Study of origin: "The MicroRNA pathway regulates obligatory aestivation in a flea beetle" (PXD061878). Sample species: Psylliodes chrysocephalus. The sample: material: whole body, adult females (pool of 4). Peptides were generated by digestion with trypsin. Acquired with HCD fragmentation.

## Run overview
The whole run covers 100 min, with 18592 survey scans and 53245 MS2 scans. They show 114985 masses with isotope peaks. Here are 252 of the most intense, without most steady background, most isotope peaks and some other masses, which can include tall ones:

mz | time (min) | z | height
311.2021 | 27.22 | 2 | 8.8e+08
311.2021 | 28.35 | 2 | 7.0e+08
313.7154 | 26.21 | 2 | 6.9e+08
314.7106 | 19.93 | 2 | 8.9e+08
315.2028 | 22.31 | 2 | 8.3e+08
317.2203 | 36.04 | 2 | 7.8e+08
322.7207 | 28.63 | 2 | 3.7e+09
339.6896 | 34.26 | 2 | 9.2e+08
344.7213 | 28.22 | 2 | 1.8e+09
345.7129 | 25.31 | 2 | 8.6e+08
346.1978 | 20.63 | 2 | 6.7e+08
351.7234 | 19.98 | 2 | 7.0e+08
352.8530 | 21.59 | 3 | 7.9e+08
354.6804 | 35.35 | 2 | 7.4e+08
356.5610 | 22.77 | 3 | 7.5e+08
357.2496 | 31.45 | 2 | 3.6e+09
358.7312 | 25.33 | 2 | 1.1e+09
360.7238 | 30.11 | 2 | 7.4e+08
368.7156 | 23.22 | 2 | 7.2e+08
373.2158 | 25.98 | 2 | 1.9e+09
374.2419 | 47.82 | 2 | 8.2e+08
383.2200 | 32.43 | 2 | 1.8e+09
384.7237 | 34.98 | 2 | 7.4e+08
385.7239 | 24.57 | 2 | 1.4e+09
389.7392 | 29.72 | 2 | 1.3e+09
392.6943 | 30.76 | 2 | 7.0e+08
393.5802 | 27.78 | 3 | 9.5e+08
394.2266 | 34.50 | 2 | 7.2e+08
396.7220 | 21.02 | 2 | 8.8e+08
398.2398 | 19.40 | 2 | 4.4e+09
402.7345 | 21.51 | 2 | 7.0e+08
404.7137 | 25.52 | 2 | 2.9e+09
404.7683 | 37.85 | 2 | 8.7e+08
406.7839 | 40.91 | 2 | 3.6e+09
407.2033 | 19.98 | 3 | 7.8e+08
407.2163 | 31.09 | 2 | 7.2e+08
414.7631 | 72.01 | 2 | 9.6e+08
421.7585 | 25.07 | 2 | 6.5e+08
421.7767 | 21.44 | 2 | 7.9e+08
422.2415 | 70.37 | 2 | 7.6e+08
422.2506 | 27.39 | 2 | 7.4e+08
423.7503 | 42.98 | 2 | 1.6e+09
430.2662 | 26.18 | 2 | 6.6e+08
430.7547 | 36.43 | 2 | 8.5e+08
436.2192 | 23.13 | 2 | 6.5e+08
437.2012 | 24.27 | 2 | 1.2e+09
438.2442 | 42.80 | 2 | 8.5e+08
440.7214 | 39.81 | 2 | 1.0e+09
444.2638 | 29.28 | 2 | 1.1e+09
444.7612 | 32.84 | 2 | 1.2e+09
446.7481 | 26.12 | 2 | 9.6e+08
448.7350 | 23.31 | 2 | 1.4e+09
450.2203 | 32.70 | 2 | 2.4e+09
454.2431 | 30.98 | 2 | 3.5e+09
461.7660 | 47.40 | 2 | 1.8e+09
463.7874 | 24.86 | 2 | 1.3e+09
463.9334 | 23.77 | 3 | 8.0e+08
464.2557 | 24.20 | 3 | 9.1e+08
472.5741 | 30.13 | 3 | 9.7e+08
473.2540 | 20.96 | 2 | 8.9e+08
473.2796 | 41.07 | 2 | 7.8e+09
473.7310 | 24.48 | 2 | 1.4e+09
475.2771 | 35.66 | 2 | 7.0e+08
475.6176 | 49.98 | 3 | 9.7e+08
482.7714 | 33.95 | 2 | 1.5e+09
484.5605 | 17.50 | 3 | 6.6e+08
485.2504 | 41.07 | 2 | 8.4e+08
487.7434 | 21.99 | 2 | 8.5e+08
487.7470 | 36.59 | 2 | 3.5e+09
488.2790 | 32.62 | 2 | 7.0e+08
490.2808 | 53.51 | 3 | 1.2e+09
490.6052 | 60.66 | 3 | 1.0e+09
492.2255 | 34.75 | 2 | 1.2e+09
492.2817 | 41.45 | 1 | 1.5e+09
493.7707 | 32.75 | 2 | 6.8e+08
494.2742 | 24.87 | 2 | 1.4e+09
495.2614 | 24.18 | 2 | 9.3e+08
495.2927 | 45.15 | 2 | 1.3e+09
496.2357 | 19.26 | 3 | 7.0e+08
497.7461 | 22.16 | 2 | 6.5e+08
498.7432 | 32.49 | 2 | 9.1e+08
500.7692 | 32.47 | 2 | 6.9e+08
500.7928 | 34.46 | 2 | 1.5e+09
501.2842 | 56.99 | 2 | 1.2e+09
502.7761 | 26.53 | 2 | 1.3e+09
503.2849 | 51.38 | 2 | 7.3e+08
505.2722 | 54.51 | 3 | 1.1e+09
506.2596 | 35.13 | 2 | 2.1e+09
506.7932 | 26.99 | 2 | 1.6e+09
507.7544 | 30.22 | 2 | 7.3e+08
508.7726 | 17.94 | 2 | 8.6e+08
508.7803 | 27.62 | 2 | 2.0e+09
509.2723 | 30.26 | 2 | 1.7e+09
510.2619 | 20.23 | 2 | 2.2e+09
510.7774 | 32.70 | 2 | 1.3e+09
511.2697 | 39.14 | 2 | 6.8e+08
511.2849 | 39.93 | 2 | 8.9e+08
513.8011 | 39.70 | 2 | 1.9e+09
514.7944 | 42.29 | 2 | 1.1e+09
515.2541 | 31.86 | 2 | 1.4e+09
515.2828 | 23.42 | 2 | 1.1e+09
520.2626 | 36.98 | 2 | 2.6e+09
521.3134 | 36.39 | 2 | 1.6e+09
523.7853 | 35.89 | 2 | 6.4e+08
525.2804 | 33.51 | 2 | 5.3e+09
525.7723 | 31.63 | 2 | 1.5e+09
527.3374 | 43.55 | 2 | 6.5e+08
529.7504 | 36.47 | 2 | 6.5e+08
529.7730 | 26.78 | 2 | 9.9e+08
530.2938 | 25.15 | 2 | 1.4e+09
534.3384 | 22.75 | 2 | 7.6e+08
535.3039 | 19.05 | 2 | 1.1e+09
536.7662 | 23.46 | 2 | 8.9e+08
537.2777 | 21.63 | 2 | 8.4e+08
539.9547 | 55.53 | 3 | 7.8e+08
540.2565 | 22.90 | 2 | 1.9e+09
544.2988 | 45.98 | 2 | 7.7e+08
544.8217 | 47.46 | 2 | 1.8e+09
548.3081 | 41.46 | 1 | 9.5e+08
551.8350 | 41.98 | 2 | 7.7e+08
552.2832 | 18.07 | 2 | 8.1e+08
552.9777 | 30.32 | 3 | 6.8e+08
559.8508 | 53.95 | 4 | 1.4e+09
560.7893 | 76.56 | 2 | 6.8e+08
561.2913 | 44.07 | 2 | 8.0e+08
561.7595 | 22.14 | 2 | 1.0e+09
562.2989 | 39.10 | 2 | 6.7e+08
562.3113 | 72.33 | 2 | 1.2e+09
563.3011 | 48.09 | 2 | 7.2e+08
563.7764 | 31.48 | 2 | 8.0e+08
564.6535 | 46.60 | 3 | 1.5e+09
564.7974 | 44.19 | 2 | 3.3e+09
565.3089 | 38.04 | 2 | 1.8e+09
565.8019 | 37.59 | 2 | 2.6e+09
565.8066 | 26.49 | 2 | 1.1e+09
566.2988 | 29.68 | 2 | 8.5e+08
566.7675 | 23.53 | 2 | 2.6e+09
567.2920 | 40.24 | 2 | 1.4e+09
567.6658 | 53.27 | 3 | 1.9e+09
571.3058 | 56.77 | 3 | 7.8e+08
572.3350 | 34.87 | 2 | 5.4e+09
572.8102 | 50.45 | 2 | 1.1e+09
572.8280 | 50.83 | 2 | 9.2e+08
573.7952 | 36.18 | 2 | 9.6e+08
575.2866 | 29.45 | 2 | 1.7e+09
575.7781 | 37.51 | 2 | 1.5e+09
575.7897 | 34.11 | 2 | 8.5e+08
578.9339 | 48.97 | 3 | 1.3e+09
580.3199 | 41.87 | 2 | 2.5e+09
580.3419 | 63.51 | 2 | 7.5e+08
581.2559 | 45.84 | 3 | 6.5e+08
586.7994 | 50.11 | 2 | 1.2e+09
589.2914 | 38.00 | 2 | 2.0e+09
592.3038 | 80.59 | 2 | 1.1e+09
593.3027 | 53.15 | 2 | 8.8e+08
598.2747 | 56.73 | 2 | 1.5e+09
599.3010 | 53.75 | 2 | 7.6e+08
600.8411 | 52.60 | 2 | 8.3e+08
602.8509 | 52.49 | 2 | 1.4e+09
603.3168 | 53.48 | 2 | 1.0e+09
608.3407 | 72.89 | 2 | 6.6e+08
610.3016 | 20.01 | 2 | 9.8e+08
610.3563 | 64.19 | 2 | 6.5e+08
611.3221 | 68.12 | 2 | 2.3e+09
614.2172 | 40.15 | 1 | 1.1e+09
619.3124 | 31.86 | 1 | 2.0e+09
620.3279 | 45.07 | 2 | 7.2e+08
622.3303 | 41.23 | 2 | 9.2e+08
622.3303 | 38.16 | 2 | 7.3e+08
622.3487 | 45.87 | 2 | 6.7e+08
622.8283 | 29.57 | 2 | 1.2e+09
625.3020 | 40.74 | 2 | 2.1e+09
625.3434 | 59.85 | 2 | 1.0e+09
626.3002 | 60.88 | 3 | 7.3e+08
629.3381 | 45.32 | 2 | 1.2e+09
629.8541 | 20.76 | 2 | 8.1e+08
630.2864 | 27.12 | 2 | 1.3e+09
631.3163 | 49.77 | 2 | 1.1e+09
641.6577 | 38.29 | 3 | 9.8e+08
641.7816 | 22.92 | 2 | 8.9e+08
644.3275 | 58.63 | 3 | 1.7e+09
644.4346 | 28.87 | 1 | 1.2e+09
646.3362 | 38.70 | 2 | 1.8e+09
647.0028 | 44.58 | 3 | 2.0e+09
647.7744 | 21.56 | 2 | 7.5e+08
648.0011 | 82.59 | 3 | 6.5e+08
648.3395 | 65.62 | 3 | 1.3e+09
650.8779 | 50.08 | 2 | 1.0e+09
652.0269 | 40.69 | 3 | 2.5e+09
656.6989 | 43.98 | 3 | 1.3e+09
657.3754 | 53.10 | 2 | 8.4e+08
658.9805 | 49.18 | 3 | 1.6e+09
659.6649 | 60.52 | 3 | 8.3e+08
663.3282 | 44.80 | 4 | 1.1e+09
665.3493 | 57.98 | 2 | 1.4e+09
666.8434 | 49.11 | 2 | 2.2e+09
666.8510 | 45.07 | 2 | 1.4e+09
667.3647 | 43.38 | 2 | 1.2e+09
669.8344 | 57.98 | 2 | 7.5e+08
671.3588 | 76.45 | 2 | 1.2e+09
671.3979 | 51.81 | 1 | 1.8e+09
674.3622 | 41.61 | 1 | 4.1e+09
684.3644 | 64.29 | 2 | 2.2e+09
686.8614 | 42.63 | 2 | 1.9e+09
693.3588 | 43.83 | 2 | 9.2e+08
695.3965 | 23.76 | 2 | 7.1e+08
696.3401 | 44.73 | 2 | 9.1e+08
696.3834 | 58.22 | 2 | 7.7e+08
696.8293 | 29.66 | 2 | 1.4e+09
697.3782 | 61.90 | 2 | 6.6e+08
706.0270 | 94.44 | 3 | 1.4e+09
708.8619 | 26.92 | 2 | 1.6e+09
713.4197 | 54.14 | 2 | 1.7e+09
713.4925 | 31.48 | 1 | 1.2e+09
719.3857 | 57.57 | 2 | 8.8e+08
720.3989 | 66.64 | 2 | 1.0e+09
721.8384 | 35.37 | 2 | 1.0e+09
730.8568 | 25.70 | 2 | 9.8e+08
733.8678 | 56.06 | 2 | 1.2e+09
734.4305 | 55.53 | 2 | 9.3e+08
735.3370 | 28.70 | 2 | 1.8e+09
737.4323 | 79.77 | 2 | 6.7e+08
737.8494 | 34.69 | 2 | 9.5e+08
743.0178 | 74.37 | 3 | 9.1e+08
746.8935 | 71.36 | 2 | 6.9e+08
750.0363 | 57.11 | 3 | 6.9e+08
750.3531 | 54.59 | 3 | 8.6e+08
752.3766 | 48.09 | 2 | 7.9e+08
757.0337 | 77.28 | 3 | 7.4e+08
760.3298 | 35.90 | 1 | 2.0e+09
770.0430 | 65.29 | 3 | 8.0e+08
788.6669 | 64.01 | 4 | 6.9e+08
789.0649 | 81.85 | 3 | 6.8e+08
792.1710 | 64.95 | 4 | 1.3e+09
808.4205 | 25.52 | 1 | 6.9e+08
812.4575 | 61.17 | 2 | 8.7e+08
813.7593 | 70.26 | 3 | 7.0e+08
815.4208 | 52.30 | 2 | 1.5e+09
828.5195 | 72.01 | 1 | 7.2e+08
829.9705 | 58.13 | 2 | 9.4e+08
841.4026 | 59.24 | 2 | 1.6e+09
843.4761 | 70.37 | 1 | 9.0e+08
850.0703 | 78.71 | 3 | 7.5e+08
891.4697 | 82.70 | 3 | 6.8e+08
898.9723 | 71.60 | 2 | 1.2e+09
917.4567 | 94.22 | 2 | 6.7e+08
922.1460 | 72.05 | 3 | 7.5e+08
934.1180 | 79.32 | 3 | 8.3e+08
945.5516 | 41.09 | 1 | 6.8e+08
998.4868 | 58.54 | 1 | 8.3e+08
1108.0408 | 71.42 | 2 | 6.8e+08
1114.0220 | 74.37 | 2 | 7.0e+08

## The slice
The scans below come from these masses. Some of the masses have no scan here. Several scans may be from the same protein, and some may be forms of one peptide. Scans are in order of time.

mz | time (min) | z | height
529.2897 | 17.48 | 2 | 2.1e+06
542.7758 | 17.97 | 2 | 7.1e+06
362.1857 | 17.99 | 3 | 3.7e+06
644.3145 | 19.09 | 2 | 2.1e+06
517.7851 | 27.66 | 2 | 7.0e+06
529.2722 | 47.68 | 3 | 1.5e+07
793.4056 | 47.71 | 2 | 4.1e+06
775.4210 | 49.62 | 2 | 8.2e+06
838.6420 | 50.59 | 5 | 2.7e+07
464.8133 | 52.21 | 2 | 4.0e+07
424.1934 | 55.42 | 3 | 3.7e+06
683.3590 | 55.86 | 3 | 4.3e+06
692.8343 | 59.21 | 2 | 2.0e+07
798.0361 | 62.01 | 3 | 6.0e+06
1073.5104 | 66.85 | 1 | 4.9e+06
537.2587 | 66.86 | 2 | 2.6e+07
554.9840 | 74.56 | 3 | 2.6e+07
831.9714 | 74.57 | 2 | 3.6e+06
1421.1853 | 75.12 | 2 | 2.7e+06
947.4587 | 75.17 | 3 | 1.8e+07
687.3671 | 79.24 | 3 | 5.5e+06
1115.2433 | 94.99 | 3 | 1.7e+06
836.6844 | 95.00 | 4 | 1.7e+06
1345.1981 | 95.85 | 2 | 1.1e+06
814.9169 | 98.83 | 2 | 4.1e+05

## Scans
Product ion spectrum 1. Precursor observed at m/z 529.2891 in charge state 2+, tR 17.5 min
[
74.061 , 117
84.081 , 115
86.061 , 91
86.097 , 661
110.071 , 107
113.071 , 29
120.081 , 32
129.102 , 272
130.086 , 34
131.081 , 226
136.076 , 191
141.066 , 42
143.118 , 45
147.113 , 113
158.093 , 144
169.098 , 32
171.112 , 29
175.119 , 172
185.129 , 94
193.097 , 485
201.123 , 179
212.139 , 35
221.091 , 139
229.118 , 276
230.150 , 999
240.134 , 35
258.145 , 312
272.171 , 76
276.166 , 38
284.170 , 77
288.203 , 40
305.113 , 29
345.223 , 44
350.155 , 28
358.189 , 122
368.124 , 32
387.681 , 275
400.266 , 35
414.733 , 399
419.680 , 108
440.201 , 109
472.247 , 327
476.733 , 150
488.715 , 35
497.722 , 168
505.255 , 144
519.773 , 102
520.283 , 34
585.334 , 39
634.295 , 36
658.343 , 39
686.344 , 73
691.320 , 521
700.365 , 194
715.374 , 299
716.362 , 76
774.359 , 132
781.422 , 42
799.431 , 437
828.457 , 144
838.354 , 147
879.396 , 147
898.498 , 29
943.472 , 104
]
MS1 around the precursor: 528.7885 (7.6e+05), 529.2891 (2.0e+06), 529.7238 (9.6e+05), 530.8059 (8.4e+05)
Sequence: IDLGEEKPR as its M+1 isotope
Est. probability: 0.99
From: Tyrosine--tRNA ligase (PSYICH_LOCUS5367, A0A9P0CUH9)
Assigned peaks: 84.081 is immonium K-NH3 | 86.097 is immonium L/I | 158.093 is y1-NH3 | 175.119 is y1 | 201.123 is a2 | 229.118 is b2 | 272.171 is y2 | 358.189 is y6 2+ | 400.266 is y3 | 414.733 is y7 2+ | 472.247 is y8 2+ | 520.283 is parent-NH3 2+ | 658.343 is y5 | 715.374 is y6 | 828.457 is y7 | 943.472 is y8

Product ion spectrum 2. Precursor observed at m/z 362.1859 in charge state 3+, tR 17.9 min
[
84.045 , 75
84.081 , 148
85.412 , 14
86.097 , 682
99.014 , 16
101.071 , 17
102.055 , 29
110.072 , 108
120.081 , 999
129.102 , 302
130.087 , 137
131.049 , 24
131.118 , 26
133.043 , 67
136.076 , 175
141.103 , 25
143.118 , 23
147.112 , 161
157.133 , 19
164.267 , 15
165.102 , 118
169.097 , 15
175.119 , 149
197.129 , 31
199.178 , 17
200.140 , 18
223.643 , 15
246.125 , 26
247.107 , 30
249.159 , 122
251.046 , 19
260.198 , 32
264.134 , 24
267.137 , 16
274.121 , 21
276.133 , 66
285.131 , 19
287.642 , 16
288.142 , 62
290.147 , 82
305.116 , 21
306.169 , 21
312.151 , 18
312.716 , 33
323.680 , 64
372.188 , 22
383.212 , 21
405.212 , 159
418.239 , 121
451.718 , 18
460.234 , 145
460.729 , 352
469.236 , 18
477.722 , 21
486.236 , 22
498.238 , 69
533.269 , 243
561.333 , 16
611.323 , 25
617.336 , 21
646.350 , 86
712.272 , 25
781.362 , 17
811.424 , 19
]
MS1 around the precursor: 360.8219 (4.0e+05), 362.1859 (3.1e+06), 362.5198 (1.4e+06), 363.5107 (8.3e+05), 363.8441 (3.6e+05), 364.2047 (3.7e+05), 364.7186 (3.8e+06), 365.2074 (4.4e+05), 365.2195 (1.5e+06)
Sequence: FQYIDKDR
Est. probability: 0.99
From: Glycerol-3-phosphate dehydrogenase (PSYICH_LOCUS5953, A0A9P0CNW8)
Assigned peaks: 84.045 is immonium Q-NH3 | 84.081 is immonium K-NH3 | 86.097 is immonium L/I | 101.071 is immonium Q | 120.081 is immonium F | 136.076 is immonium Y | 175.119 is y1 | 267.137 is y4 2+ | 276.133 is b2 | 290.147 is y2 | 323.680 is y5 2+ | 405.212 is y6 2+ | 418.239 is y3 | 460.234 is y7-H2O 2+ | 460.729 is y7-NH3 2+ | 469.236 is y7 2+ | 533.269 is y4 | 646.350 is y5

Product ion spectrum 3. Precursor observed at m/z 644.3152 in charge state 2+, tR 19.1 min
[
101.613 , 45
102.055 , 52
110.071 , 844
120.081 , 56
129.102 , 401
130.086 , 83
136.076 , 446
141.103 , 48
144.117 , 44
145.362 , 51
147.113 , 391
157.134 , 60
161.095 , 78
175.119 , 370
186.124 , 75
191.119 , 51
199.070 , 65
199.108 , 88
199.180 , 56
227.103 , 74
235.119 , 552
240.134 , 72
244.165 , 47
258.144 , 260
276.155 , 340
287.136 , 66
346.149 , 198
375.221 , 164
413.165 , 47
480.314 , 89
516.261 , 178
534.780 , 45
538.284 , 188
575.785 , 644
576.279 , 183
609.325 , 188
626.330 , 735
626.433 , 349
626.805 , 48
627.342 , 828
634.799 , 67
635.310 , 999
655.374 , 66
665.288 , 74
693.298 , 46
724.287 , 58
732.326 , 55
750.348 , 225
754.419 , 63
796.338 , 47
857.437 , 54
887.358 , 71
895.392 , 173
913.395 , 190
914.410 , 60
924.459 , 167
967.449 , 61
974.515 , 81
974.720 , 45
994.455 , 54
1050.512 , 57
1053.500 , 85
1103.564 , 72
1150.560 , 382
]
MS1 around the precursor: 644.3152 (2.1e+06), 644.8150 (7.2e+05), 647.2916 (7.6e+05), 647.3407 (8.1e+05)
Sequence: HPEADSLYVEK
Est. probability: 0.99
From: Tyrosine--tRNA ligase (PSYICH_LOCUS5367, A0A9P0CUH9)
Assigned peaks: 102.055 is immonium E | 110.071 is immonium H | 129.102 is y1-H2O | 130.086 is y1-NH3 | 136.076 is immonium Y | 147.113 is y1 | 199.108 is int PE-CO | 227.103 is int PE | 235.119 is b2 | 258.144 is y2-H2O | 276.155 is y2 | 346.149 is b3-H2O | 375.221 is y3 | 413.165 is int PEAD | 538.284 is y4 | 575.785 is y10 2+ | 635.310 is parent-H2O 2+ | 732.326 is b7-H2O | 750.348 is b7 | 895.392 is b8-H2O | 913.395 is b8 | 924.459 is y8 | 994.455 is b9-H2O | 1053.500 is y9 | 1150.560 is y10

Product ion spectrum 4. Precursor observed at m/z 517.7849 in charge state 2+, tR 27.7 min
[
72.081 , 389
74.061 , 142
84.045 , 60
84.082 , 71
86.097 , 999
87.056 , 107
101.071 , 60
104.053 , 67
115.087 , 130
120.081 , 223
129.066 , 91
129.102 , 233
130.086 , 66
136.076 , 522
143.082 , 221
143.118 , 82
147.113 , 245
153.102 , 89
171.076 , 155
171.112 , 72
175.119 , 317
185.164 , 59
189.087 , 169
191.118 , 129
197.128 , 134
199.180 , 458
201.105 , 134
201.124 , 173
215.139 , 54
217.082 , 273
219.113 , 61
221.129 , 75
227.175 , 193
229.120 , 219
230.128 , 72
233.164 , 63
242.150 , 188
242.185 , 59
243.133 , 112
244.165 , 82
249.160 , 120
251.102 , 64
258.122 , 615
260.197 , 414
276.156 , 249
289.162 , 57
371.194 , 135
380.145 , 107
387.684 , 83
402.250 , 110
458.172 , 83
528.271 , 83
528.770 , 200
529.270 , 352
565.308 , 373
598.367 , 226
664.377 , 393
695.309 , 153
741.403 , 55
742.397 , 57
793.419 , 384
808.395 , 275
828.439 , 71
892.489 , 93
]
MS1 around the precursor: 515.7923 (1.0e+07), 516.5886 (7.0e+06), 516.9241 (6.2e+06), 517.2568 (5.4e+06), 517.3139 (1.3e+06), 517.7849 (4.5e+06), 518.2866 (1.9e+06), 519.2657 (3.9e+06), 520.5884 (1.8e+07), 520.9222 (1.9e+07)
Sequence: AAVEVYINR
Est. probability: 0.99
From: Tyrosine--tRNA ligase (PSYICH_LOCUS5367, A0A9P0CUH9)
Assigned peaks: 72.081 is immonium V | 84.045 is immonium E-H2O | 86.097 is immonium L/I | 87.056 is immonium N | 115.087 is a2 | 136.076 is immonium Y | 143.082 is b2 | 175.119 is y1 | 242.150 is b3 | 289.162 is y2 | 371.194 is b4 | 402.250 is y3 | 565.308 is y4 | 664.377 is y5 | 793.419 is y6 | 892.489 is y7

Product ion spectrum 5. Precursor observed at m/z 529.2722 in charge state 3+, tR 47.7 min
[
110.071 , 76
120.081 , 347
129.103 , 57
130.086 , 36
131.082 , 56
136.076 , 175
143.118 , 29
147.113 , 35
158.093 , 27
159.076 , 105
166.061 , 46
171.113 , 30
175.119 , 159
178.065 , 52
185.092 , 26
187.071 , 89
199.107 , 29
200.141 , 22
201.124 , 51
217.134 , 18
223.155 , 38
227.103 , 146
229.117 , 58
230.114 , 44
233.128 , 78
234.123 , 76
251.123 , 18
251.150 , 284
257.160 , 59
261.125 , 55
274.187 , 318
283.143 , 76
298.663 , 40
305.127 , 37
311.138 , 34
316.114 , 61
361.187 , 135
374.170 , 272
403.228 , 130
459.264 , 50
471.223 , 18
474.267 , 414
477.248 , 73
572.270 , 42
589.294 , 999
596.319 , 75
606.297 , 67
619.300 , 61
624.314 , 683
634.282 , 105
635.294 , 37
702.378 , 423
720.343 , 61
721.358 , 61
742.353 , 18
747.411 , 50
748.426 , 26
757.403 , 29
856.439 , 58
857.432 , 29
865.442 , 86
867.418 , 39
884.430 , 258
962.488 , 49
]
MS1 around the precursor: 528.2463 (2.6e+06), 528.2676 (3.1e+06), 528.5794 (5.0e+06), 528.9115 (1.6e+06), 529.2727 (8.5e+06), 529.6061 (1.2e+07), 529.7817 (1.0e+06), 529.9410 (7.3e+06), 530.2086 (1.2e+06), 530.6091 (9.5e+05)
Sequence: LHPEFPYIDAEVR
Est. probability: 0.99
From: Glycerol-3-phosphate dehydrogenase (PSYICH_LOCUS5953, A0A9P0CNW8)
Assigned peaks: 110.071 is immonium H | 120.081 is immonium F | 136.076 is immonium Y | 158.093 is y1-NH3 | 159.076 is int DA-CO | 175.119 is y1 | 187.071 is int DA | 199.107 is int PE-CO | 201.124 is int ID-CO | 223.155 is a2 | 227.103 is int PE | 229.117 is int ID | 233.128 is int PY-CO | 251.150 is b2 | 257.160 is y2-NH3 | 261.125 is int PY | 274.187 is y2 | 316.114 is int DAE | 361.187 is b6 2+ | 374.170 is int PEF | 403.228 is y3 | 471.223 is int PEFP | 474.267 is y4 | 477.248 is b4 | 572.270 is y5-NH3 | 589.294 is y5 | 596.319 is a5 | 606.297 is b5-H2O | 624.314 is b5 | 634.282 is int PEFPY | 702.378 is y6 | 856.439 is a7 | 865.442 is y7 | 884.430 is b7 | 962.488 is y8

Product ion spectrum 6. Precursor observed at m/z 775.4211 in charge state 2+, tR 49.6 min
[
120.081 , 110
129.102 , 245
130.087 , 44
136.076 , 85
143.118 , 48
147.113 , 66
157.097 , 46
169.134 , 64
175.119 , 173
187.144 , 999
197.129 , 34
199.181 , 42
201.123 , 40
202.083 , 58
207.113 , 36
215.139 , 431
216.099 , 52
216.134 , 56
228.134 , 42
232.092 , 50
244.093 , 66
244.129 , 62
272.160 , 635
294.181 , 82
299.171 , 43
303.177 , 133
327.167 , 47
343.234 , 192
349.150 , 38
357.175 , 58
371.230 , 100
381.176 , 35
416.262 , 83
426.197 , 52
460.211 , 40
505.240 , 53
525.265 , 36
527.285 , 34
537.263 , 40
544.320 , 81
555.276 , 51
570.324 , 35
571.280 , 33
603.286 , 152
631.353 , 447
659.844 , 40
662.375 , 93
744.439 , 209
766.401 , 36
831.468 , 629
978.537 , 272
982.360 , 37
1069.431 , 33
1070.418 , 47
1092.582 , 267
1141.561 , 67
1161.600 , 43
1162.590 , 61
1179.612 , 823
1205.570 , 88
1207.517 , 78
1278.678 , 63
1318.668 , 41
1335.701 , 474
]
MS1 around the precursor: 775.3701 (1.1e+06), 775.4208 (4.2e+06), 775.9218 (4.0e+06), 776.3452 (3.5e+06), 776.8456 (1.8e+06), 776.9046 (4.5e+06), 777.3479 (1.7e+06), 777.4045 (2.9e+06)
Sequence: TIGVSNFSISQIQR
Est. probability: 0.99
From: NADP-dependent oxidoreductase domain-containing protein (PSYICH_LOCUS6435, A0A9P0CMC3)
Assigned peaks: 120.081 is immonium F | 129.102 is int GV-CO | 157.097 is int GV | 175.119 is y1 | 187.144 is a2 | 197.129 is b2-H2O | 201.123 is int SI | 202.083 is int SN | 215.139 is b2 | 216.099 is int SQ | 244.129 is int GVS | 272.160 is b3 | 303.177 is y2 | 343.234 is a4 | 349.150 is int SNF | 371.230 is b4 | 416.262 is y3 | 544.320 is y4 | 555.276 is b6-NH3 | 631.353 is y5 | 659.844 is y12-NH3 2+ | 744.439 is y6 | 831.468 is y7 | 978.537 is y8 | 1092.582 is y9 | 1161.600 is y10-H2O | 1162.590 is y10-NH3 | 1179.612 is y10 | 1278.678 is y11 | 1318.668 is y12-NH3 | 1335.701 is y12

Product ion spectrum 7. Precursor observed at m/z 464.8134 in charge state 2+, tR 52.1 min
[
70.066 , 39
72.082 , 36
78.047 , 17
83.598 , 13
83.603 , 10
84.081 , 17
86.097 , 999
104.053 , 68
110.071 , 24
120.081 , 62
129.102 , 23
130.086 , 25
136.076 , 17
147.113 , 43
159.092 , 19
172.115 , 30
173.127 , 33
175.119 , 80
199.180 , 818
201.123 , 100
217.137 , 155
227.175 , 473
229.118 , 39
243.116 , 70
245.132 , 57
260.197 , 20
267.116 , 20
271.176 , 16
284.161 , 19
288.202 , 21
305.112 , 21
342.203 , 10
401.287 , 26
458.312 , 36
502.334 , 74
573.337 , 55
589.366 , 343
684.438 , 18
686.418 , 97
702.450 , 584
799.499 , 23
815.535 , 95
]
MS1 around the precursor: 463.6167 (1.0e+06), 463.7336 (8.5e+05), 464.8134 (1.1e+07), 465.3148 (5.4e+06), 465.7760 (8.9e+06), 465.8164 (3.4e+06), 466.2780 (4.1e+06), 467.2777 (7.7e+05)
Sequence: ILLSTILR
Est. probability: 0.99
From: Cytochrome P450 (PSYICH_LOCUS5171, A0A9P0CLY5)
Assigned peaks: 86.097 is immonium L/I | 173.127 is int LS-CO | 175.119 is y1 | 199.180 is a2 | 201.123 is int LS | 227.175 is b2 | 271.176 is y2-NH3 | 288.202 is y2 | 401.287 is y3 | 502.334 is y4 | 589.366 is y5 | 684.438 is y6-H2O | 702.450 is y6 | 815.535 is y7
Probable second peptide in the scan: MLLDIVAR [z=2] - 245.132 is b2 | 458.312 is y4 | 573.337 is y5 | 686.418 is y6 | 799.499 is y7

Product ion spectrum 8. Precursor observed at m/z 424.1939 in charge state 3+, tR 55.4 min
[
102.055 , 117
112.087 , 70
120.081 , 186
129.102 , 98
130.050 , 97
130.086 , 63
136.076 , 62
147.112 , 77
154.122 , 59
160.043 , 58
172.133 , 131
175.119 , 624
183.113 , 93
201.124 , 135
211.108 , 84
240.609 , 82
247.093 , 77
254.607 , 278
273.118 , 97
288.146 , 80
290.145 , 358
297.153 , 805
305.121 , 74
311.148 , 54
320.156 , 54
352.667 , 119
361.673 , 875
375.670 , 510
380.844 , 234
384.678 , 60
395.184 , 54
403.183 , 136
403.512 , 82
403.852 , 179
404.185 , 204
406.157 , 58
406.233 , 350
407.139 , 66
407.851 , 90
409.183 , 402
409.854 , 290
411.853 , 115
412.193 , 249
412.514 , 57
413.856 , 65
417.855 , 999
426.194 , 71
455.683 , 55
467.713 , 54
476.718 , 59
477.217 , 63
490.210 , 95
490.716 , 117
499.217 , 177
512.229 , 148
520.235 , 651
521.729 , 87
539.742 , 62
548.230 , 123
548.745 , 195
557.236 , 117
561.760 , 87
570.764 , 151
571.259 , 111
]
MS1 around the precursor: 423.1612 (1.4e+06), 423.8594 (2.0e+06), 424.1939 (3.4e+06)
Sequence: none found

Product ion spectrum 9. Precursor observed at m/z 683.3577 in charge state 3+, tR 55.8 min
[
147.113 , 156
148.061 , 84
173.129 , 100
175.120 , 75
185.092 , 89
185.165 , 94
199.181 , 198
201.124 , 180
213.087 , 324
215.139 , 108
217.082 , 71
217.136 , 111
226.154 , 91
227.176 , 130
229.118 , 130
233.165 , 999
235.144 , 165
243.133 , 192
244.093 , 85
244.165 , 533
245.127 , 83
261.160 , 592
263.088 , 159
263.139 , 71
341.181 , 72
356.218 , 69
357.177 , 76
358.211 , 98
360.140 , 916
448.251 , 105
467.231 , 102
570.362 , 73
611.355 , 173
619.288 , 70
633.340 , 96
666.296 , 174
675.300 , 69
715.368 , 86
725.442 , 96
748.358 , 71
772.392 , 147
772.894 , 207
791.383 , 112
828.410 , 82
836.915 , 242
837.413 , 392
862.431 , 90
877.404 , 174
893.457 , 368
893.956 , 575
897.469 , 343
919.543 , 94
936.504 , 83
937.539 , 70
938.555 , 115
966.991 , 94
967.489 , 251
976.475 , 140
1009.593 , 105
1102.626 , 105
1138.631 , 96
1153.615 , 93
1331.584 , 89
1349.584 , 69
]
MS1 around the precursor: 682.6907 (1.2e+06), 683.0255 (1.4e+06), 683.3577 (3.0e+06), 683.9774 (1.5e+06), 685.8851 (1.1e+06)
Sequence: IFIENFEGAKPDDVLNPK as its M+2 isotope
Est. probability: 0.95
Other contenders: IFIEN[+0.9840]FEGAKPDDVLNPK as its M+1 isotope (0.05)
The extra dalton could be deamidation or an isotope peak.
From: Tyrosine--tRNA ligase (PSYICH_LOCUS5367, A0A9P0CUH9)
Assigned peaks (top candidate): 147.113 is y1 | 226.154 is y2-H2O | 233.165 is a2 | 244.165 is y2 | 261.160 is b2 | 341.181 is y3-NH3 | 357.177 is int IEN | 358.211 is y3 | 570.362 is y5 | 715.368 is y13 2+ | 772.392 is y14 2+ | 772.894 is y14 2+ M+1 | 828.410 is y15-NH3 2+ | 836.915 is y15 2+ | 837.413 is y15 2+ M+1 | 897.469 is y8 | 966.991 is y17 2+ | 967.489 is y17 2+ M+1 | 1153.615 is y11

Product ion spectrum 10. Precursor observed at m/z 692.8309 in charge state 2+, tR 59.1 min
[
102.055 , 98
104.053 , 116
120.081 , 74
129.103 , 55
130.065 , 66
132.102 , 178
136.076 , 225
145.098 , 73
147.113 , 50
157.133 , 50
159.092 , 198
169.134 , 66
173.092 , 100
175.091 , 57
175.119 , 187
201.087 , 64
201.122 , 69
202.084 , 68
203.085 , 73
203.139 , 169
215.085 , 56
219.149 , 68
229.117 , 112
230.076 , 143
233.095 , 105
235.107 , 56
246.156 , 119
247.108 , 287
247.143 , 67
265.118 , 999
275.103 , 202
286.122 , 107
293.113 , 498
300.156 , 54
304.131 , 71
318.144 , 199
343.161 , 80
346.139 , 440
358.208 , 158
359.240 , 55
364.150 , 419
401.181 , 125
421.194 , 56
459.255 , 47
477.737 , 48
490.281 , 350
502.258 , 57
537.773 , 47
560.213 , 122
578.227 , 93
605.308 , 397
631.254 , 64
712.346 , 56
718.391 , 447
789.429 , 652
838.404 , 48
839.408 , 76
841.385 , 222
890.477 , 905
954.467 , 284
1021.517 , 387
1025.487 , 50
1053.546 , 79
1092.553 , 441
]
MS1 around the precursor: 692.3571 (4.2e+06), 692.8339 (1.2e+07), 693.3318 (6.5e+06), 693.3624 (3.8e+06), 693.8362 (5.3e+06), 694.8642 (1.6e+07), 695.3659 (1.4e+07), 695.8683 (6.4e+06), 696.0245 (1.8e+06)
Sequence: EYAMTAIDMIAR
Est. probability: 0.99
From: Glycerol-3-phosphate dehydrogenase (PSYICH_LOCUS5953, A0A9P0CNW8)
Assigned peaks: 102.055 is a1 | 104.053 is immonium M | 136.076 is immonium Y | 145.098 is int TA-CO | 173.092 is int TA | 175.091 is int AM-CO | 175.119 is y1 | 201.122 is int ID-CO | 203.085 is int AM | 215.085 is int MT-H2O | 229.117 is int ID | 233.095 is int MT | 235.107 is int YA | 246.156 is y2 | 265.118 is a2 | 275.103 is b2-H2O | 286.122 is int AMT-H2O | 293.113 is b2 | 300.156 is int AID | 304.131 is int AMT | 346.139 is b3-H2O | 359.240 is y3 | 364.150 is b3 | 490.281 is y4 | 502.258 is y9-H2O 2+ | 537.773 is y10-H2O 2+ | 578.227 is b5-H2O | 605.308 is y5 | 718.391 is y6 | 789.429 is y7 | 890.477 is y8 | 1021.517 is y9 | 1092.553 is y10

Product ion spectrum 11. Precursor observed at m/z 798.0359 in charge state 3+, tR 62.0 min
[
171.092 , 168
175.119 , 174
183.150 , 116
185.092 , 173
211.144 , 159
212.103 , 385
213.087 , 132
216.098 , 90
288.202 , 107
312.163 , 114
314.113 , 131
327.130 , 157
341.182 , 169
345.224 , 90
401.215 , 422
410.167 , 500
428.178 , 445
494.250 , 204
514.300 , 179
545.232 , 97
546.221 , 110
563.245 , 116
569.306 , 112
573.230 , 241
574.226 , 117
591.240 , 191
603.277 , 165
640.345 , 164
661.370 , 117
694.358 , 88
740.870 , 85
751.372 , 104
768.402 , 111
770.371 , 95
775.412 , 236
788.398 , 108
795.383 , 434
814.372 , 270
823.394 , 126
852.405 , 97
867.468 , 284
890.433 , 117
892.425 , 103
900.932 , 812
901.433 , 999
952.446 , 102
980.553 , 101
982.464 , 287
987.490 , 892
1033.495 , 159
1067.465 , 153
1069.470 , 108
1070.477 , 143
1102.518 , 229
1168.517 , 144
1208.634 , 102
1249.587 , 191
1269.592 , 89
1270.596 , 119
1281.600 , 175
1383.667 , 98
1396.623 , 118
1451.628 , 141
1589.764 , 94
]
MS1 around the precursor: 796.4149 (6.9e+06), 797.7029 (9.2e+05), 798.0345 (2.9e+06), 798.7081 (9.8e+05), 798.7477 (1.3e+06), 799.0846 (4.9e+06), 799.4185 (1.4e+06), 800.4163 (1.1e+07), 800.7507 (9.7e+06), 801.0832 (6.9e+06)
Sequence: DPNTYPNPDKFDPDNFLPER as its M+1 isotope
Est. probability: 0.99
From: Cytochrome P450 (PSYICH_LOCUS5171, A0A9P0CLY5)
Assigned peaks: 175.119 is y1 | 183.150 is int LP-CO | 185.092 is a2 | 211.144 is int LP | 212.103 is int PN | 213.087 is b2 | 216.098 is int NT | 327.130 is b3 | 341.182 is int PDK | 401.215 is y3 | 410.167 is b4-H2O | 428.178 is b4 | 494.250 is y8 2+ | 514.300 is y4 | 563.245 is b10-NH3 2+ | 573.230 is b5-H2O | 591.240 is b5 | 603.277 is int PDKFD | 661.370 is y5 | 775.412 is y6 | 795.383 is y13 2+ | 852.405 is y14 2+ | 890.433 is y7 | 892.425 is y15-NH3 2+ | 900.932 is y15 2+ | 901.433 is y15 2+ M+1 | 982.464 is y16 2+ | 987.490 is y8 | 1102.518 is y9 | 1249.587 is y10 | 1589.764 is y13

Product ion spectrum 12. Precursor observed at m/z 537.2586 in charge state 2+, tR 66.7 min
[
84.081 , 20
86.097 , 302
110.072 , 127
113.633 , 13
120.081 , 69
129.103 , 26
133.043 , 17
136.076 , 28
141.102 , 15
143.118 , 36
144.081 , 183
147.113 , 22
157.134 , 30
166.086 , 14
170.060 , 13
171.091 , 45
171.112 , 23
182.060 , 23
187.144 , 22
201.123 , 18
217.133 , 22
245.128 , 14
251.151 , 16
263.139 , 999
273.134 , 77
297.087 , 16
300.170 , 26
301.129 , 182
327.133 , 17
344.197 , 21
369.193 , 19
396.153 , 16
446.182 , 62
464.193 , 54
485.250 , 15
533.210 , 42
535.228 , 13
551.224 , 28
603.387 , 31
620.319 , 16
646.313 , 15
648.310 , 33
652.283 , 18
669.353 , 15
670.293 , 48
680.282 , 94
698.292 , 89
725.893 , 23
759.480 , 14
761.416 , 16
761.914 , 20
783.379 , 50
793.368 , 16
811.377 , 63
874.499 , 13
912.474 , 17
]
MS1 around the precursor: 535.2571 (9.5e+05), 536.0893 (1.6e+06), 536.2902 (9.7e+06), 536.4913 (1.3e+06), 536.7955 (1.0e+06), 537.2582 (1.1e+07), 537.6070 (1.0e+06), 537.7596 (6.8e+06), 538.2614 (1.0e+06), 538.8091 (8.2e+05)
Sequence: HYYSFIPF
Est. probability: 0.99
From: Cytochrome P450 (PSYICH_LOCUS5171, A0A9P0CLY5)
Assigned peaks: 86.097 is immonium L/I | 110.072 is immonium H | 120.081 is immonium F | 136.076 is immonium Y | 166.086 is y1 | 245.128 is y2-H2O | 263.139 is y2 | 273.134 is a2 | 301.129 is b2 | 327.133 is int YY | 446.182 is b3-H2O | 464.193 is b3 | 533.210 is b4-H2O | 551.224 is b4 | 670.293 is a5 | 680.282 is b5-H2O | 698.292 is b5 | 783.379 is a6 | 793.368 is b6-H2O | 811.377 is b6

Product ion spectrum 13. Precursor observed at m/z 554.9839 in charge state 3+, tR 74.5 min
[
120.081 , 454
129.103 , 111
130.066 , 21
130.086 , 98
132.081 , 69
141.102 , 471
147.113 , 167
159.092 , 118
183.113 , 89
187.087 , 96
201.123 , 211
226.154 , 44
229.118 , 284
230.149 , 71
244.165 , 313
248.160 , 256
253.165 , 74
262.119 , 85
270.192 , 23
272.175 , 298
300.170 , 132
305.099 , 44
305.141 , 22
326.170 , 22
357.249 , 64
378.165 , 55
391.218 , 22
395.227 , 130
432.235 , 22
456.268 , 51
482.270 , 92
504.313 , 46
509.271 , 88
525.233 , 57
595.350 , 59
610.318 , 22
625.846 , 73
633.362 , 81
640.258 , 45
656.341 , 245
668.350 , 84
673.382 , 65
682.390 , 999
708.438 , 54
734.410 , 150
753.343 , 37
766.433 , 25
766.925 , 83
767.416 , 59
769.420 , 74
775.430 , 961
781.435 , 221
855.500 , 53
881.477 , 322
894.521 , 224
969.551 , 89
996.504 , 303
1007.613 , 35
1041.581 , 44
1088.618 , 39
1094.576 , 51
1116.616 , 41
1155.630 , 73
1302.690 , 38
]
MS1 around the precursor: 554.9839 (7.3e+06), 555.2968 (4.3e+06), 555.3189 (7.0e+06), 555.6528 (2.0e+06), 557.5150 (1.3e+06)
Sequence: IWLRPDIIFNFTK
Est. probability: 0.99
From: Cytochrome P450 (PSYICH_LOCUS5171, A0A9P0CLY5)
Assigned peaks: 120.081 is immonium F | 129.103 is y1-H2O | 130.086 is y1-NH3 | 147.113 is y1 | 159.092 is immonium W | 230.149 is y2-H2O | 248.160 is y2 | 262.119 is int FN | 270.192 is int LR | 272.175 is a2 | 300.170 is b2 | 326.170 is int PDI | 391.218 is b6 2+ | 395.227 is y3 | 456.268 is int WLR | 482.270 is int LRPD | 504.313 is b8 2+ | 509.271 is y4 | 625.846 is y10 2+ | 656.341 is y5 | 673.382 is y11-H2O 2+ | 682.390 is y11 2+ | 766.433 is y12-H2O 2+ | 766.925 is y12-NH3 2+ | 769.420 is y6 | 775.430 is y12 2+ | 781.435 is b6 | 894.521 is b7 | 1007.613 is b8 | 1094.576 is y9
Probable second peptide in the scan: IDFTEFLPK [z=2] - 229.118 is b2 | 244.165 is y2 | 357.249 is y3 | 633.362 is y5 | 734.410 is y6 | 753.343 is b6 | 881.477 is y7 | 996.504 is y8

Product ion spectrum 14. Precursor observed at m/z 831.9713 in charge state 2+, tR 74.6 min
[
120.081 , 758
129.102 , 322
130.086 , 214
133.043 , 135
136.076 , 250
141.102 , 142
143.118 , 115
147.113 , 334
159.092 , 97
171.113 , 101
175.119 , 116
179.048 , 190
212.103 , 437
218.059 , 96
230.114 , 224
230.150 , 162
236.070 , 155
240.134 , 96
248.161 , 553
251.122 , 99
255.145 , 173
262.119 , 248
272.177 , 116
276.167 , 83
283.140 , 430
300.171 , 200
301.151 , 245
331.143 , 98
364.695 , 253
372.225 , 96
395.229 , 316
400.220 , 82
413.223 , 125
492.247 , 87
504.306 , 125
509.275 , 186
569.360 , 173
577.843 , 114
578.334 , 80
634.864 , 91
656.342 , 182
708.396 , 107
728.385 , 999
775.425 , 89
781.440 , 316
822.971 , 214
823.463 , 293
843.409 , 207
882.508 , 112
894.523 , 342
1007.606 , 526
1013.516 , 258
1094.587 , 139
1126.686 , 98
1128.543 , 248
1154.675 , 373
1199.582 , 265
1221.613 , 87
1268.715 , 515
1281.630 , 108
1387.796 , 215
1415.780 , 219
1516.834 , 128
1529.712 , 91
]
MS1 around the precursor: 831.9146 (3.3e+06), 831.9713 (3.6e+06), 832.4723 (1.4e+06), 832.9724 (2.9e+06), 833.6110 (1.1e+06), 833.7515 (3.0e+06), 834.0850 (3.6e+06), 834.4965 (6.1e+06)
Same neutral mass as scan 13, in a different charge state and at about the same time. Shared peaks include that scan's b8 2+, y1, y2, y3, y4, y5, y9 and y12 2+.
Sequence: IWLRPDIIFNFTK
Est. probability: 0.99
From: Cytochrome P450 (PSYICH_LOCUS5171, A0A9P0CLY5)
Assigned peaks: 120.081 is immonium F | 129.102 is y1-H2O | 130.086 is y1-NH3 | 147.113 is y1 | 159.092 is immonium W | 230.150 is y2-H2O | 248.161 is y2 | 262.119 is int FN | 272.177 is a2 | 300.171 is b2 | 395.229 is y3 | 492.247 is y4-NH3 | 504.306 is b8 2+ | 509.275 is y4 | 569.360 is b4 | 577.843 is b9 2+ | 634.864 is b10 2+ | 656.342 is y5 | 708.396 is b11 2+ | 775.425 is y12 2+ | 781.440 is b6 | 822.971 is parent-H2O 2+ | 823.463 is parent-NH3 2+ | 882.508 is y7 | 894.523 is b7 | 1007.606 is b8 | 1094.587 is y9 | 1126.686 is a9 | 1154.675 is b9 | 1268.715 is b10 | 1387.796 is a11 | 1415.780 is b11 | 1516.834 is b12

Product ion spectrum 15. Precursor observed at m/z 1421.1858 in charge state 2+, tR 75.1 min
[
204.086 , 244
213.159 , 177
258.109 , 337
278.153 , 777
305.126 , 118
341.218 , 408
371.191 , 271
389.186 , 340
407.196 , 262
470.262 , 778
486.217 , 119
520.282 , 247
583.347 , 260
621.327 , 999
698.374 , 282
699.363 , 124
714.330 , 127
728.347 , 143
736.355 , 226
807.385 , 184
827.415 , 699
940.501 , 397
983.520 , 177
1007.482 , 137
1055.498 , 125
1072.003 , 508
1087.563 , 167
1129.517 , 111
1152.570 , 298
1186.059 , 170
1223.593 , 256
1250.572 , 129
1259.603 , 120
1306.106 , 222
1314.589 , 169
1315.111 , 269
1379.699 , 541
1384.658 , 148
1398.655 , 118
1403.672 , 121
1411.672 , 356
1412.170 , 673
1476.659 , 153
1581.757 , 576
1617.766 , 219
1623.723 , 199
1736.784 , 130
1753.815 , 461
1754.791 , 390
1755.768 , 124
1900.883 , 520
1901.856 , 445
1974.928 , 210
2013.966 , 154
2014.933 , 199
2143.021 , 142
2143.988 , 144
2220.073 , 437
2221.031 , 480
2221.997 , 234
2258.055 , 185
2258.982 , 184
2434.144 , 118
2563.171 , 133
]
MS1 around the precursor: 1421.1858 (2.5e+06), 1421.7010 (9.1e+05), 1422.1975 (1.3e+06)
Sequence: VIQEIDEIFGDSDRPATFADTLEMK as its M+1 isotope
Est. probability: 0.99
From: Cytochrome P450 (PSYICH_LOCUS5171, A0A9P0CLY5)
Assigned peaks: 213.159 is b2 | 258.109 is int QE | 278.153 is y2 | 341.218 is b3 | 371.191 is int IQE | 389.186 is y3-H2O | 407.196 is y3 | 470.262 is b4 | 486.217 is int QEID | 520.282 is y4 | 583.347 is b5 | 621.327 is y5 | 698.374 is b6 | 736.355 is y6 | 807.385 is y7 | 827.415 is b7 | 940.501 is b8 | 1007.482 is y18 2+ | 1055.498 is y9 | 1072.003 is y19 2+ | 1087.563 is b9 | 1129.517 is y20 2+ | 1186.059 is y21 2+ | 1223.593 is y11 | 1250.572 is y22 2+ | 1259.603 is b11 | 1306.106 is y23-NH3 2+ | 1314.589 is y23 2+ | 1379.699 is y12 | 1411.672 is parent-H2O 2+ | 1412.170 is parent-NH3 2+ | 1581.757 is y14 | 1617.766 is b14 | 1736.784 is y16-NH3 | 1753.815 is y16 | 1900.883 is y17 | 2013.966 is y18 | 2143.021 is y19 | 2220.073 is b20 | 2258.055 is y20 | 2434.144 is b22

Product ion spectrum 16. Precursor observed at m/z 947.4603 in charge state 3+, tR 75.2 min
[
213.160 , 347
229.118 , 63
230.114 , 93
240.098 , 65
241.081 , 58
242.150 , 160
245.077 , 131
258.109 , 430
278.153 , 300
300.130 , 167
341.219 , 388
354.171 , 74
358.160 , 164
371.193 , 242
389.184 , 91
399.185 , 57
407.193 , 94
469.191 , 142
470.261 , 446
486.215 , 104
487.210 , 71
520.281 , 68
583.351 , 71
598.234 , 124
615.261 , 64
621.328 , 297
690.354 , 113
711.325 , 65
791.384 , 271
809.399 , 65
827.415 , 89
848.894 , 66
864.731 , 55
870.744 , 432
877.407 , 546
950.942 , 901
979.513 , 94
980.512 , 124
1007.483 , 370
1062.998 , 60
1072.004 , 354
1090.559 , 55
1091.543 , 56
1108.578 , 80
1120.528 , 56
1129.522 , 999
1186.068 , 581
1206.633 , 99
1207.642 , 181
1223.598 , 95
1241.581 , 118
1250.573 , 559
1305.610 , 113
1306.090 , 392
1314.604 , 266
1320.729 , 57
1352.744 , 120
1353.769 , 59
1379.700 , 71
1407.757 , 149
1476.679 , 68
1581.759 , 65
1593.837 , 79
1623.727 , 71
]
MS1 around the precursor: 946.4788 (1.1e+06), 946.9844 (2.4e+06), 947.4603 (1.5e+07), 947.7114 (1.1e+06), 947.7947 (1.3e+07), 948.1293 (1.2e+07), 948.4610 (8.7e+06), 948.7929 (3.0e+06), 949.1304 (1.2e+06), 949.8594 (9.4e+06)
Sequence: VIQEIDEIFGDSDRPATFADTLEMK
Est. probability: 0.99
From: Cytochrome P450 (PSYICH_LOCUS5171, A0A9P0CLY5)
Assigned peaks: 213.160 is b2 | 229.118 is int ID | 230.114 is int QE-CO | 240.098 is int QE-H2O | 242.150 is int IQ | 245.077 is int DE | 258.109 is int QE | 278.153 is y2 | 341.219 is b3 | 358.160 is int EID | 371.193 is int IQE | 389.184 is y3-H2O | 407.193 is y3 | 470.261 is b4 | 520.281 is y4 | 583.351 is b5 | 621.328 is y5 | 690.354 is y12 2+ | 791.384 is y14 2+ | 809.399 is b14 2+ | 827.415 is b7 | 848.894 is y15 2+ | 877.407 is y16 2+ | 950.942 is y17 2+ | 1007.483 is y18 2+ | 1062.998 is y19-H2O 2+ | 1072.004 is y19 2+ | 1129.522 is y20 2+ | 1186.068 is y21 2+ | 1223.598 is y11 | 1250.573 is y22 2+ | 1305.610 is y23-H2O 2+ | 1306.090 is y23-NH3 2+ | 1314.604 is y23 2+ | 1379.700 is y12 | 1581.759 is y14

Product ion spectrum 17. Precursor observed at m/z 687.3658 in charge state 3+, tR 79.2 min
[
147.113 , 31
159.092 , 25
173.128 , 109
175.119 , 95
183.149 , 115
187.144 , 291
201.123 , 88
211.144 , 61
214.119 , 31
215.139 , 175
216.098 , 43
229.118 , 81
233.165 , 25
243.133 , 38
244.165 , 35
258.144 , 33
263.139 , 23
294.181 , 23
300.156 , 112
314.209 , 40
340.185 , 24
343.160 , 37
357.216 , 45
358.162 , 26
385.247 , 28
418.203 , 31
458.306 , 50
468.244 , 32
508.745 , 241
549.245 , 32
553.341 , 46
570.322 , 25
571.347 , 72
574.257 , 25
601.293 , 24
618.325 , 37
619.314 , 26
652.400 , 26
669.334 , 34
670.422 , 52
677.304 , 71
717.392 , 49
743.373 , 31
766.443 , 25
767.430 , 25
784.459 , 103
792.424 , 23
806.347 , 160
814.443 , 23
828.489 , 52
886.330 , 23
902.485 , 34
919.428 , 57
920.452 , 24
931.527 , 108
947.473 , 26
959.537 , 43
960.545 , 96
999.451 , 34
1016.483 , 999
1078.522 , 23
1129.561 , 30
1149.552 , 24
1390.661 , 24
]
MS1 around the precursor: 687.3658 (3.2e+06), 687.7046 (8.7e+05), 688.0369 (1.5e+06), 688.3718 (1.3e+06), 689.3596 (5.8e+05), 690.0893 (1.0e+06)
Sequence: TIVSGLVNFIPIEQMQDR
Est. probability: 0.99
From: Tyrosine--tRNA ligase (PSYICH_LOCUS5367, A0A9P0CUH9)
Assigned peaks: 175.119 is y1 | 183.149 is int IP-CO | 187.144 is a2 | 211.144 is int IP | 214.119 is int VN | 215.139 is b2 | 243.133 is int IE | 258.144 is int SGL | 314.209 is b3 | 340.185 is int PIE | 357.216 is int IVSG | 418.203 is y3 | 468.244 is int PIEQ | 508.745 is y8 2+ | 549.245 is y4 | 553.341 is b6-H2O | 571.347 is b6 | 652.400 is b7-H2O | 670.422 is b7 | 677.304 is y5 | 766.443 is b8-H2O | 767.430 is b8-NH3 | 784.459 is b8 | 806.347 is y6 | 919.428 is y7 | 931.527 is b9 | 999.451 is y8-NH3 | 1016.483 is y8 | 1129.561 is y9 | 1390.661 is y11

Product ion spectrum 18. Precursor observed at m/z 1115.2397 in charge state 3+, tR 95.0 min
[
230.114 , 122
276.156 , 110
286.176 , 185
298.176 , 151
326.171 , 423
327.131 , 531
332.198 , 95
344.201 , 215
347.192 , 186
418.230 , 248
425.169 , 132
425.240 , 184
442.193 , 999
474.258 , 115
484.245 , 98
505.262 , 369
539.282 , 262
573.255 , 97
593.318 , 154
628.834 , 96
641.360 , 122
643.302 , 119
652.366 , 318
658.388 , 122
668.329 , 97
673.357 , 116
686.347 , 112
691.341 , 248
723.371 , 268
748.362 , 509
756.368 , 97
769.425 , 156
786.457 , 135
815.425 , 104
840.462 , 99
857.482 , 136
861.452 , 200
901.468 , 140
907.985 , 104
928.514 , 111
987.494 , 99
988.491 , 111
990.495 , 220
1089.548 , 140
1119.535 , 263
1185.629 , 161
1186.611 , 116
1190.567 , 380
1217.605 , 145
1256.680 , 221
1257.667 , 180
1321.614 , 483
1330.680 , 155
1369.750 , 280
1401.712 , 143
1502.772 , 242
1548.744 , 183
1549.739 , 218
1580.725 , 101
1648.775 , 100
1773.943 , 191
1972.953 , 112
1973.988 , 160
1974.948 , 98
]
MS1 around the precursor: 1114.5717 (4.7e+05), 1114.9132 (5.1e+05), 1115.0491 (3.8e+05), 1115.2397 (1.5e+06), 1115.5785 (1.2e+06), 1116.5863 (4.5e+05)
Sequence: LAFLNVQAAQEALPDIVN[+0.9840]IMAEELGWSAAEK as its M+1 isotope
Est. probability: 0.75
Other contenders: LAFLNVQAAQEALPDIVNIMAEELGWSAAEK as its M+2 isotope (0.10)
The extra dalton could be deamidation or an isotope peak.
From: Glycerol-3-phosphate dehydrogenase (PSYICH_LOCUS5953, A0A9P0CNW8)
Assigned peaks (top candidate): 230.114 is int SAA | 276.156 is y2 | 326.171 is int LPD | 332.198 is b3 | 347.192 is y3 | 418.230 is y4 | 425.240 is int PDIV | 505.262 is y5 | 641.360 is b6-NH3 | 658.388 is b6 | 691.341 is y6 | 748.362 is y7 | 769.425 is b7-NH3 | 786.457 is b7 | 840.462 is b8-NH3 | 857.482 is b8 | 861.452 is y8 | 928.514 is b9 | 987.494 is y18 2+ | 990.495 is y9 | 1119.535 is y10 | 1185.629 is b11 | 1190.567 is y11 | 1256.680 is b12 | 1321.614 is y12 | 1369.750 is b13 | 1549.739 is y14 | 1648.775 is y15 | 1973.988 is y18

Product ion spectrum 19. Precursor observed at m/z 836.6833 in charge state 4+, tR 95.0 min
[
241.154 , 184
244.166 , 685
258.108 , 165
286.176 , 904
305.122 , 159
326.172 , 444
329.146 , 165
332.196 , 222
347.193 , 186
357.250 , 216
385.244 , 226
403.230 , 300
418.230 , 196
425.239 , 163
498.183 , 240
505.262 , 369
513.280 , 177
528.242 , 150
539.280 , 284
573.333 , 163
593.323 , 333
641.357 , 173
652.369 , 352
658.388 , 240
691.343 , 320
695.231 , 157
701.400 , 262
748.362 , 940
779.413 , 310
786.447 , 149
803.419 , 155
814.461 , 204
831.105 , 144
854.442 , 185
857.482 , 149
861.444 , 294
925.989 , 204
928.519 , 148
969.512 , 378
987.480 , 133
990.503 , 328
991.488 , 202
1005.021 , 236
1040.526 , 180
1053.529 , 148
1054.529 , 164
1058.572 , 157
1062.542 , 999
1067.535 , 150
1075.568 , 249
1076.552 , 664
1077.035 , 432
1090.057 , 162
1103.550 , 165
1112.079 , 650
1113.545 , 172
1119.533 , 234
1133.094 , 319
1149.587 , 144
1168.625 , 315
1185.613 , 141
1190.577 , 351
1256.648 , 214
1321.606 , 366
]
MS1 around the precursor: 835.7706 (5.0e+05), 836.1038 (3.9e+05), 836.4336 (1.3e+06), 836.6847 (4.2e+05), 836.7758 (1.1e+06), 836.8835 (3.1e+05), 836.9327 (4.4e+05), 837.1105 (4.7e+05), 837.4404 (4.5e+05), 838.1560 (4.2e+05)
Sequence: LAFLNVQAAQEALPDIVNIMAEELGWSAAEK as its M+2 isotope
Est. probability: 0.75
Other contenders: LAFLNVQAAQEALPDIVN[+0.9840]IMAEELGWSAAEK as its M+1 isotope (0.25)
The extra dalton could be deamidation or an isotope peak.
From: Glycerol-3-phosphate dehydrogenase (PSYICH_LOCUS5953, A0A9P0CNW8)
Assigned peaks (top candidate): 326.172 is int LPD | 329.146 is int AQE | 332.196 is b3 | 347.193 is y3 | 418.230 is y4 | 425.239 is int PDIV | 505.262 is y5 | 539.280 is int PDIVN | 641.357 is b6-NH3 | 652.369 is int PDIVNI | 658.388 is b6 | 691.343 is y6 | 748.362 is y7 | 786.447 is b7 | 857.482 is b8 | 861.444 is y8 | 928.519 is b9 | 990.503 is y9 | 1119.533 is y10 | 1185.613 is b11 | 1190.577 is y11 | 1256.648 is b12 | 1321.606 is y12

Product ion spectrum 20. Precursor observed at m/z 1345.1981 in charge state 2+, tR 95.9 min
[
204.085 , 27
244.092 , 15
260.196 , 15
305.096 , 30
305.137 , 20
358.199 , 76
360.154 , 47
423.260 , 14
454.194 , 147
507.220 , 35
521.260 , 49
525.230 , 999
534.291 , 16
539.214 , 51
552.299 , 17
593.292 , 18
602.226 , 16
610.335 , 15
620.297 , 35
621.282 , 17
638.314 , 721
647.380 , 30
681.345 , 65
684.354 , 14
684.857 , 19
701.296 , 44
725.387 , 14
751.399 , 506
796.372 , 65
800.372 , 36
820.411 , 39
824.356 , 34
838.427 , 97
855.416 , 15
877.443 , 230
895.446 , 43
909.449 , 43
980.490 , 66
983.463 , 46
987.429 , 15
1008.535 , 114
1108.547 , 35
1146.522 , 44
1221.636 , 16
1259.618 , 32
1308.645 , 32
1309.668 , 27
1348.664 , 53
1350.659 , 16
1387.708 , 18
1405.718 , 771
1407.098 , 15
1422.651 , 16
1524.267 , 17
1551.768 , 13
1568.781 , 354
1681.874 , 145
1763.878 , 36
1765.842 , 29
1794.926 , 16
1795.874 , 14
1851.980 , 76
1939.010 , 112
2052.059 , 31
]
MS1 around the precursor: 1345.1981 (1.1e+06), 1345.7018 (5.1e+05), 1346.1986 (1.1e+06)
Sequence: [-17.0265]-QVENALLSGLLYPSLQALDEEYLK
Est. probability: 0.99
From: Tyrosine--tRNA ligase (PSYICH_LOCUS5367, A0A9P0CUH9)
Assigned peaks: 244.092 is int EN | 260.196 is y2 | 423.260 is y3 | 454.194 is b4 | 507.220 is b5-H2O | 525.230 is b5 | 534.291 is y4-H2O | 552.299 is y4 | 620.297 is b6-H2O | 621.282 is b6-NH3 | 638.314 is b6 | 681.345 is y5 | 751.399 is b7 | 796.372 is y6 | 820.411 is b8-H2O | 838.427 is b8 | 877.443 is b9-H2O | 895.446 is b9 | 909.449 is y7 | 980.490 is y8 | 1008.535 is b10 | 1108.547 is y9 | 1221.636 is y10 | 1308.645 is y11 | 1387.708 is y12-H2O | 1405.718 is y12 | 1551.768 is y13-NH3 | 1568.781 is y13 | 1681.874 is y14 | 1794.926 is y15 | 1851.980 is y16 | 1939.010 is y17 | 2052.059 is y18

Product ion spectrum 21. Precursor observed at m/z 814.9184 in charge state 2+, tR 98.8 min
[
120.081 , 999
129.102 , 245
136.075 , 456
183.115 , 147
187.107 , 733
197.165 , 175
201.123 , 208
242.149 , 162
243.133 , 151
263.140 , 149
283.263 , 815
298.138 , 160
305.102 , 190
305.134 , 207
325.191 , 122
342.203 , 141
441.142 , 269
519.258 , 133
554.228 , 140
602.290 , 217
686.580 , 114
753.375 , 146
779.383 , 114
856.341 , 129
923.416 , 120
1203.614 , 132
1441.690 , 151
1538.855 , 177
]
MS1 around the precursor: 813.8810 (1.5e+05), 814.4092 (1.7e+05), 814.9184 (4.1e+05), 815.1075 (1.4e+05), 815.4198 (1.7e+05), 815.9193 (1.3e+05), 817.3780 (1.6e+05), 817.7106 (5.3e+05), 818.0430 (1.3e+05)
Sequence: unassigned

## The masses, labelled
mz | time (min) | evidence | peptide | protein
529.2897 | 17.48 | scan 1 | IDLGEEKPR as its M+1 isotope | Tyrosine--tRNA ligase (A0A9P0CUH9)
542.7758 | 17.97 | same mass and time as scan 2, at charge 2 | FQYIDKDR | Glycerol-3-phosphate dehydrogenase (A0A9P0CNW8)
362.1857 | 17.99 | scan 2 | FQYIDKDR | Glycerol-3-phosphate dehydrogenase (A0A9P0CNW8)
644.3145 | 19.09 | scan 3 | HPEADSLYVEK | Tyrosine--tRNA ligase (A0A9P0CUH9)
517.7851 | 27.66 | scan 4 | AAVEVYINR | Tyrosine--tRNA ligase (A0A9P0CUH9)
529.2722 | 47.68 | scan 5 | LHPEFPYIDAEVR | Glycerol-3-phosphate dehydrogenase (A0A9P0CNW8)
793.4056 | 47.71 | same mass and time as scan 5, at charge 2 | LHPEFPYIDAEVR | Glycerol-3-phosphate dehydrogenase (A0A9P0CNW8)
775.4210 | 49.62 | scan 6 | TIGVSNFSISQIQR | NADP-dependent oxidoreductase domain-containing protein (A0A9P0CMC3)
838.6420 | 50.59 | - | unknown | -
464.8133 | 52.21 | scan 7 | ILLSTILR | Cytochrome P450 (A0A9P0CLY5)
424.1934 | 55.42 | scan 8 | unknown | -
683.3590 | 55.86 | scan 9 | IFIENFEGAKPDDVLNPK as its M+2 isotope | Tyrosine--tRNA ligase (A0A9P0CUH9)
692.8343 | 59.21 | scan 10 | EYAMTAIDMIAR | Glycerol-3-phosphate dehydrogenase (A0A9P0CNW8)
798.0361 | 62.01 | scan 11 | DPNTYPNPDKFDPDNFLPER as its M+1 isotope | Cytochrome P450 (A0A9P0CLY5)
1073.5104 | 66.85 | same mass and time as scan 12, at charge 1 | HYYSFIPF | Cytochrome P450 (A0A9P0CLY5)
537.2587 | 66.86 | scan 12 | HYYSFIPF | Cytochrome P450 (A0A9P0CLY5)
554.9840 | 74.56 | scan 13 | IWLRPDIIFNFTK | Cytochrome P450 (A0A9P0CLY5)
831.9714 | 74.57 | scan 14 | IWLRPDIIFNFTK | Cytochrome P450 (A0A9P0CLY5)
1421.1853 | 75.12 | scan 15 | VIQEIDEIFGDSDRPATFADTLEMK as its M+1 isotope | Cytochrome P450 (A0A9P0CLY5)
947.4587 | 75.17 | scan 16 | VIQEIDEIFGDSDRPATFADTLEMK | Cytochrome P450 (A0A9P0CLY5)
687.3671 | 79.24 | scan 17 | TIVSGLVNFIPIEQMQDR | Tyrosine--tRNA ligase (A0A9P0CUH9)
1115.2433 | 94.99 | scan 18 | LAFLNVQAAQEALPDIVN[+0.9840]IMAEELGWSAAEK as its M+1 isotope (uncertain) | Glycerol-3-phosphate dehydrogenase (A0A9P0CNW8)
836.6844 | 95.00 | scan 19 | LAFLNVQAAQEALPDIVNIMAEELGWSAAEK as its M+2 isotope (uncertain) | Glycerol-3-phosphate dehydrogenase (A0A9P0CNW8)
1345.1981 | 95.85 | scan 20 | [-17.0265]-QVENALLSGLLYPSLQALDEEYLK | Tyrosine--tRNA ligase (A0A9P0CUH9)
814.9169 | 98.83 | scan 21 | unknown | -

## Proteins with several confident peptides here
- Scans 1, 3, 4, 9, 17 and 20: 6 peptides of Tyrosine--tRNA ligase (PSYICH_LOCUS5367, A0A9P0CUH9). These scans cover residues 157-180, 316-324, 383-420 and 468-485 of its 530 residues.
- Scans 2, 5, 10, 18 and 19: 4 peptides of Glycerol-3-phosphate dehydrogenase (PSYICH_LOCUS5953, A0A9P0CNW8). These scans cover residues 523-535, 540-551, 555-585 and 628-635 of its 727 residues.
- Scans 7, 11, 12, 13, 14, 15 and 16: 5 peptides of Cytochrome P450 (PSYICH_LOCUS5171, A0A9P0CLY5). These scans cover residues 235-247, 388-412, 464-483, 488-495 and 514-521 of its 561 residues.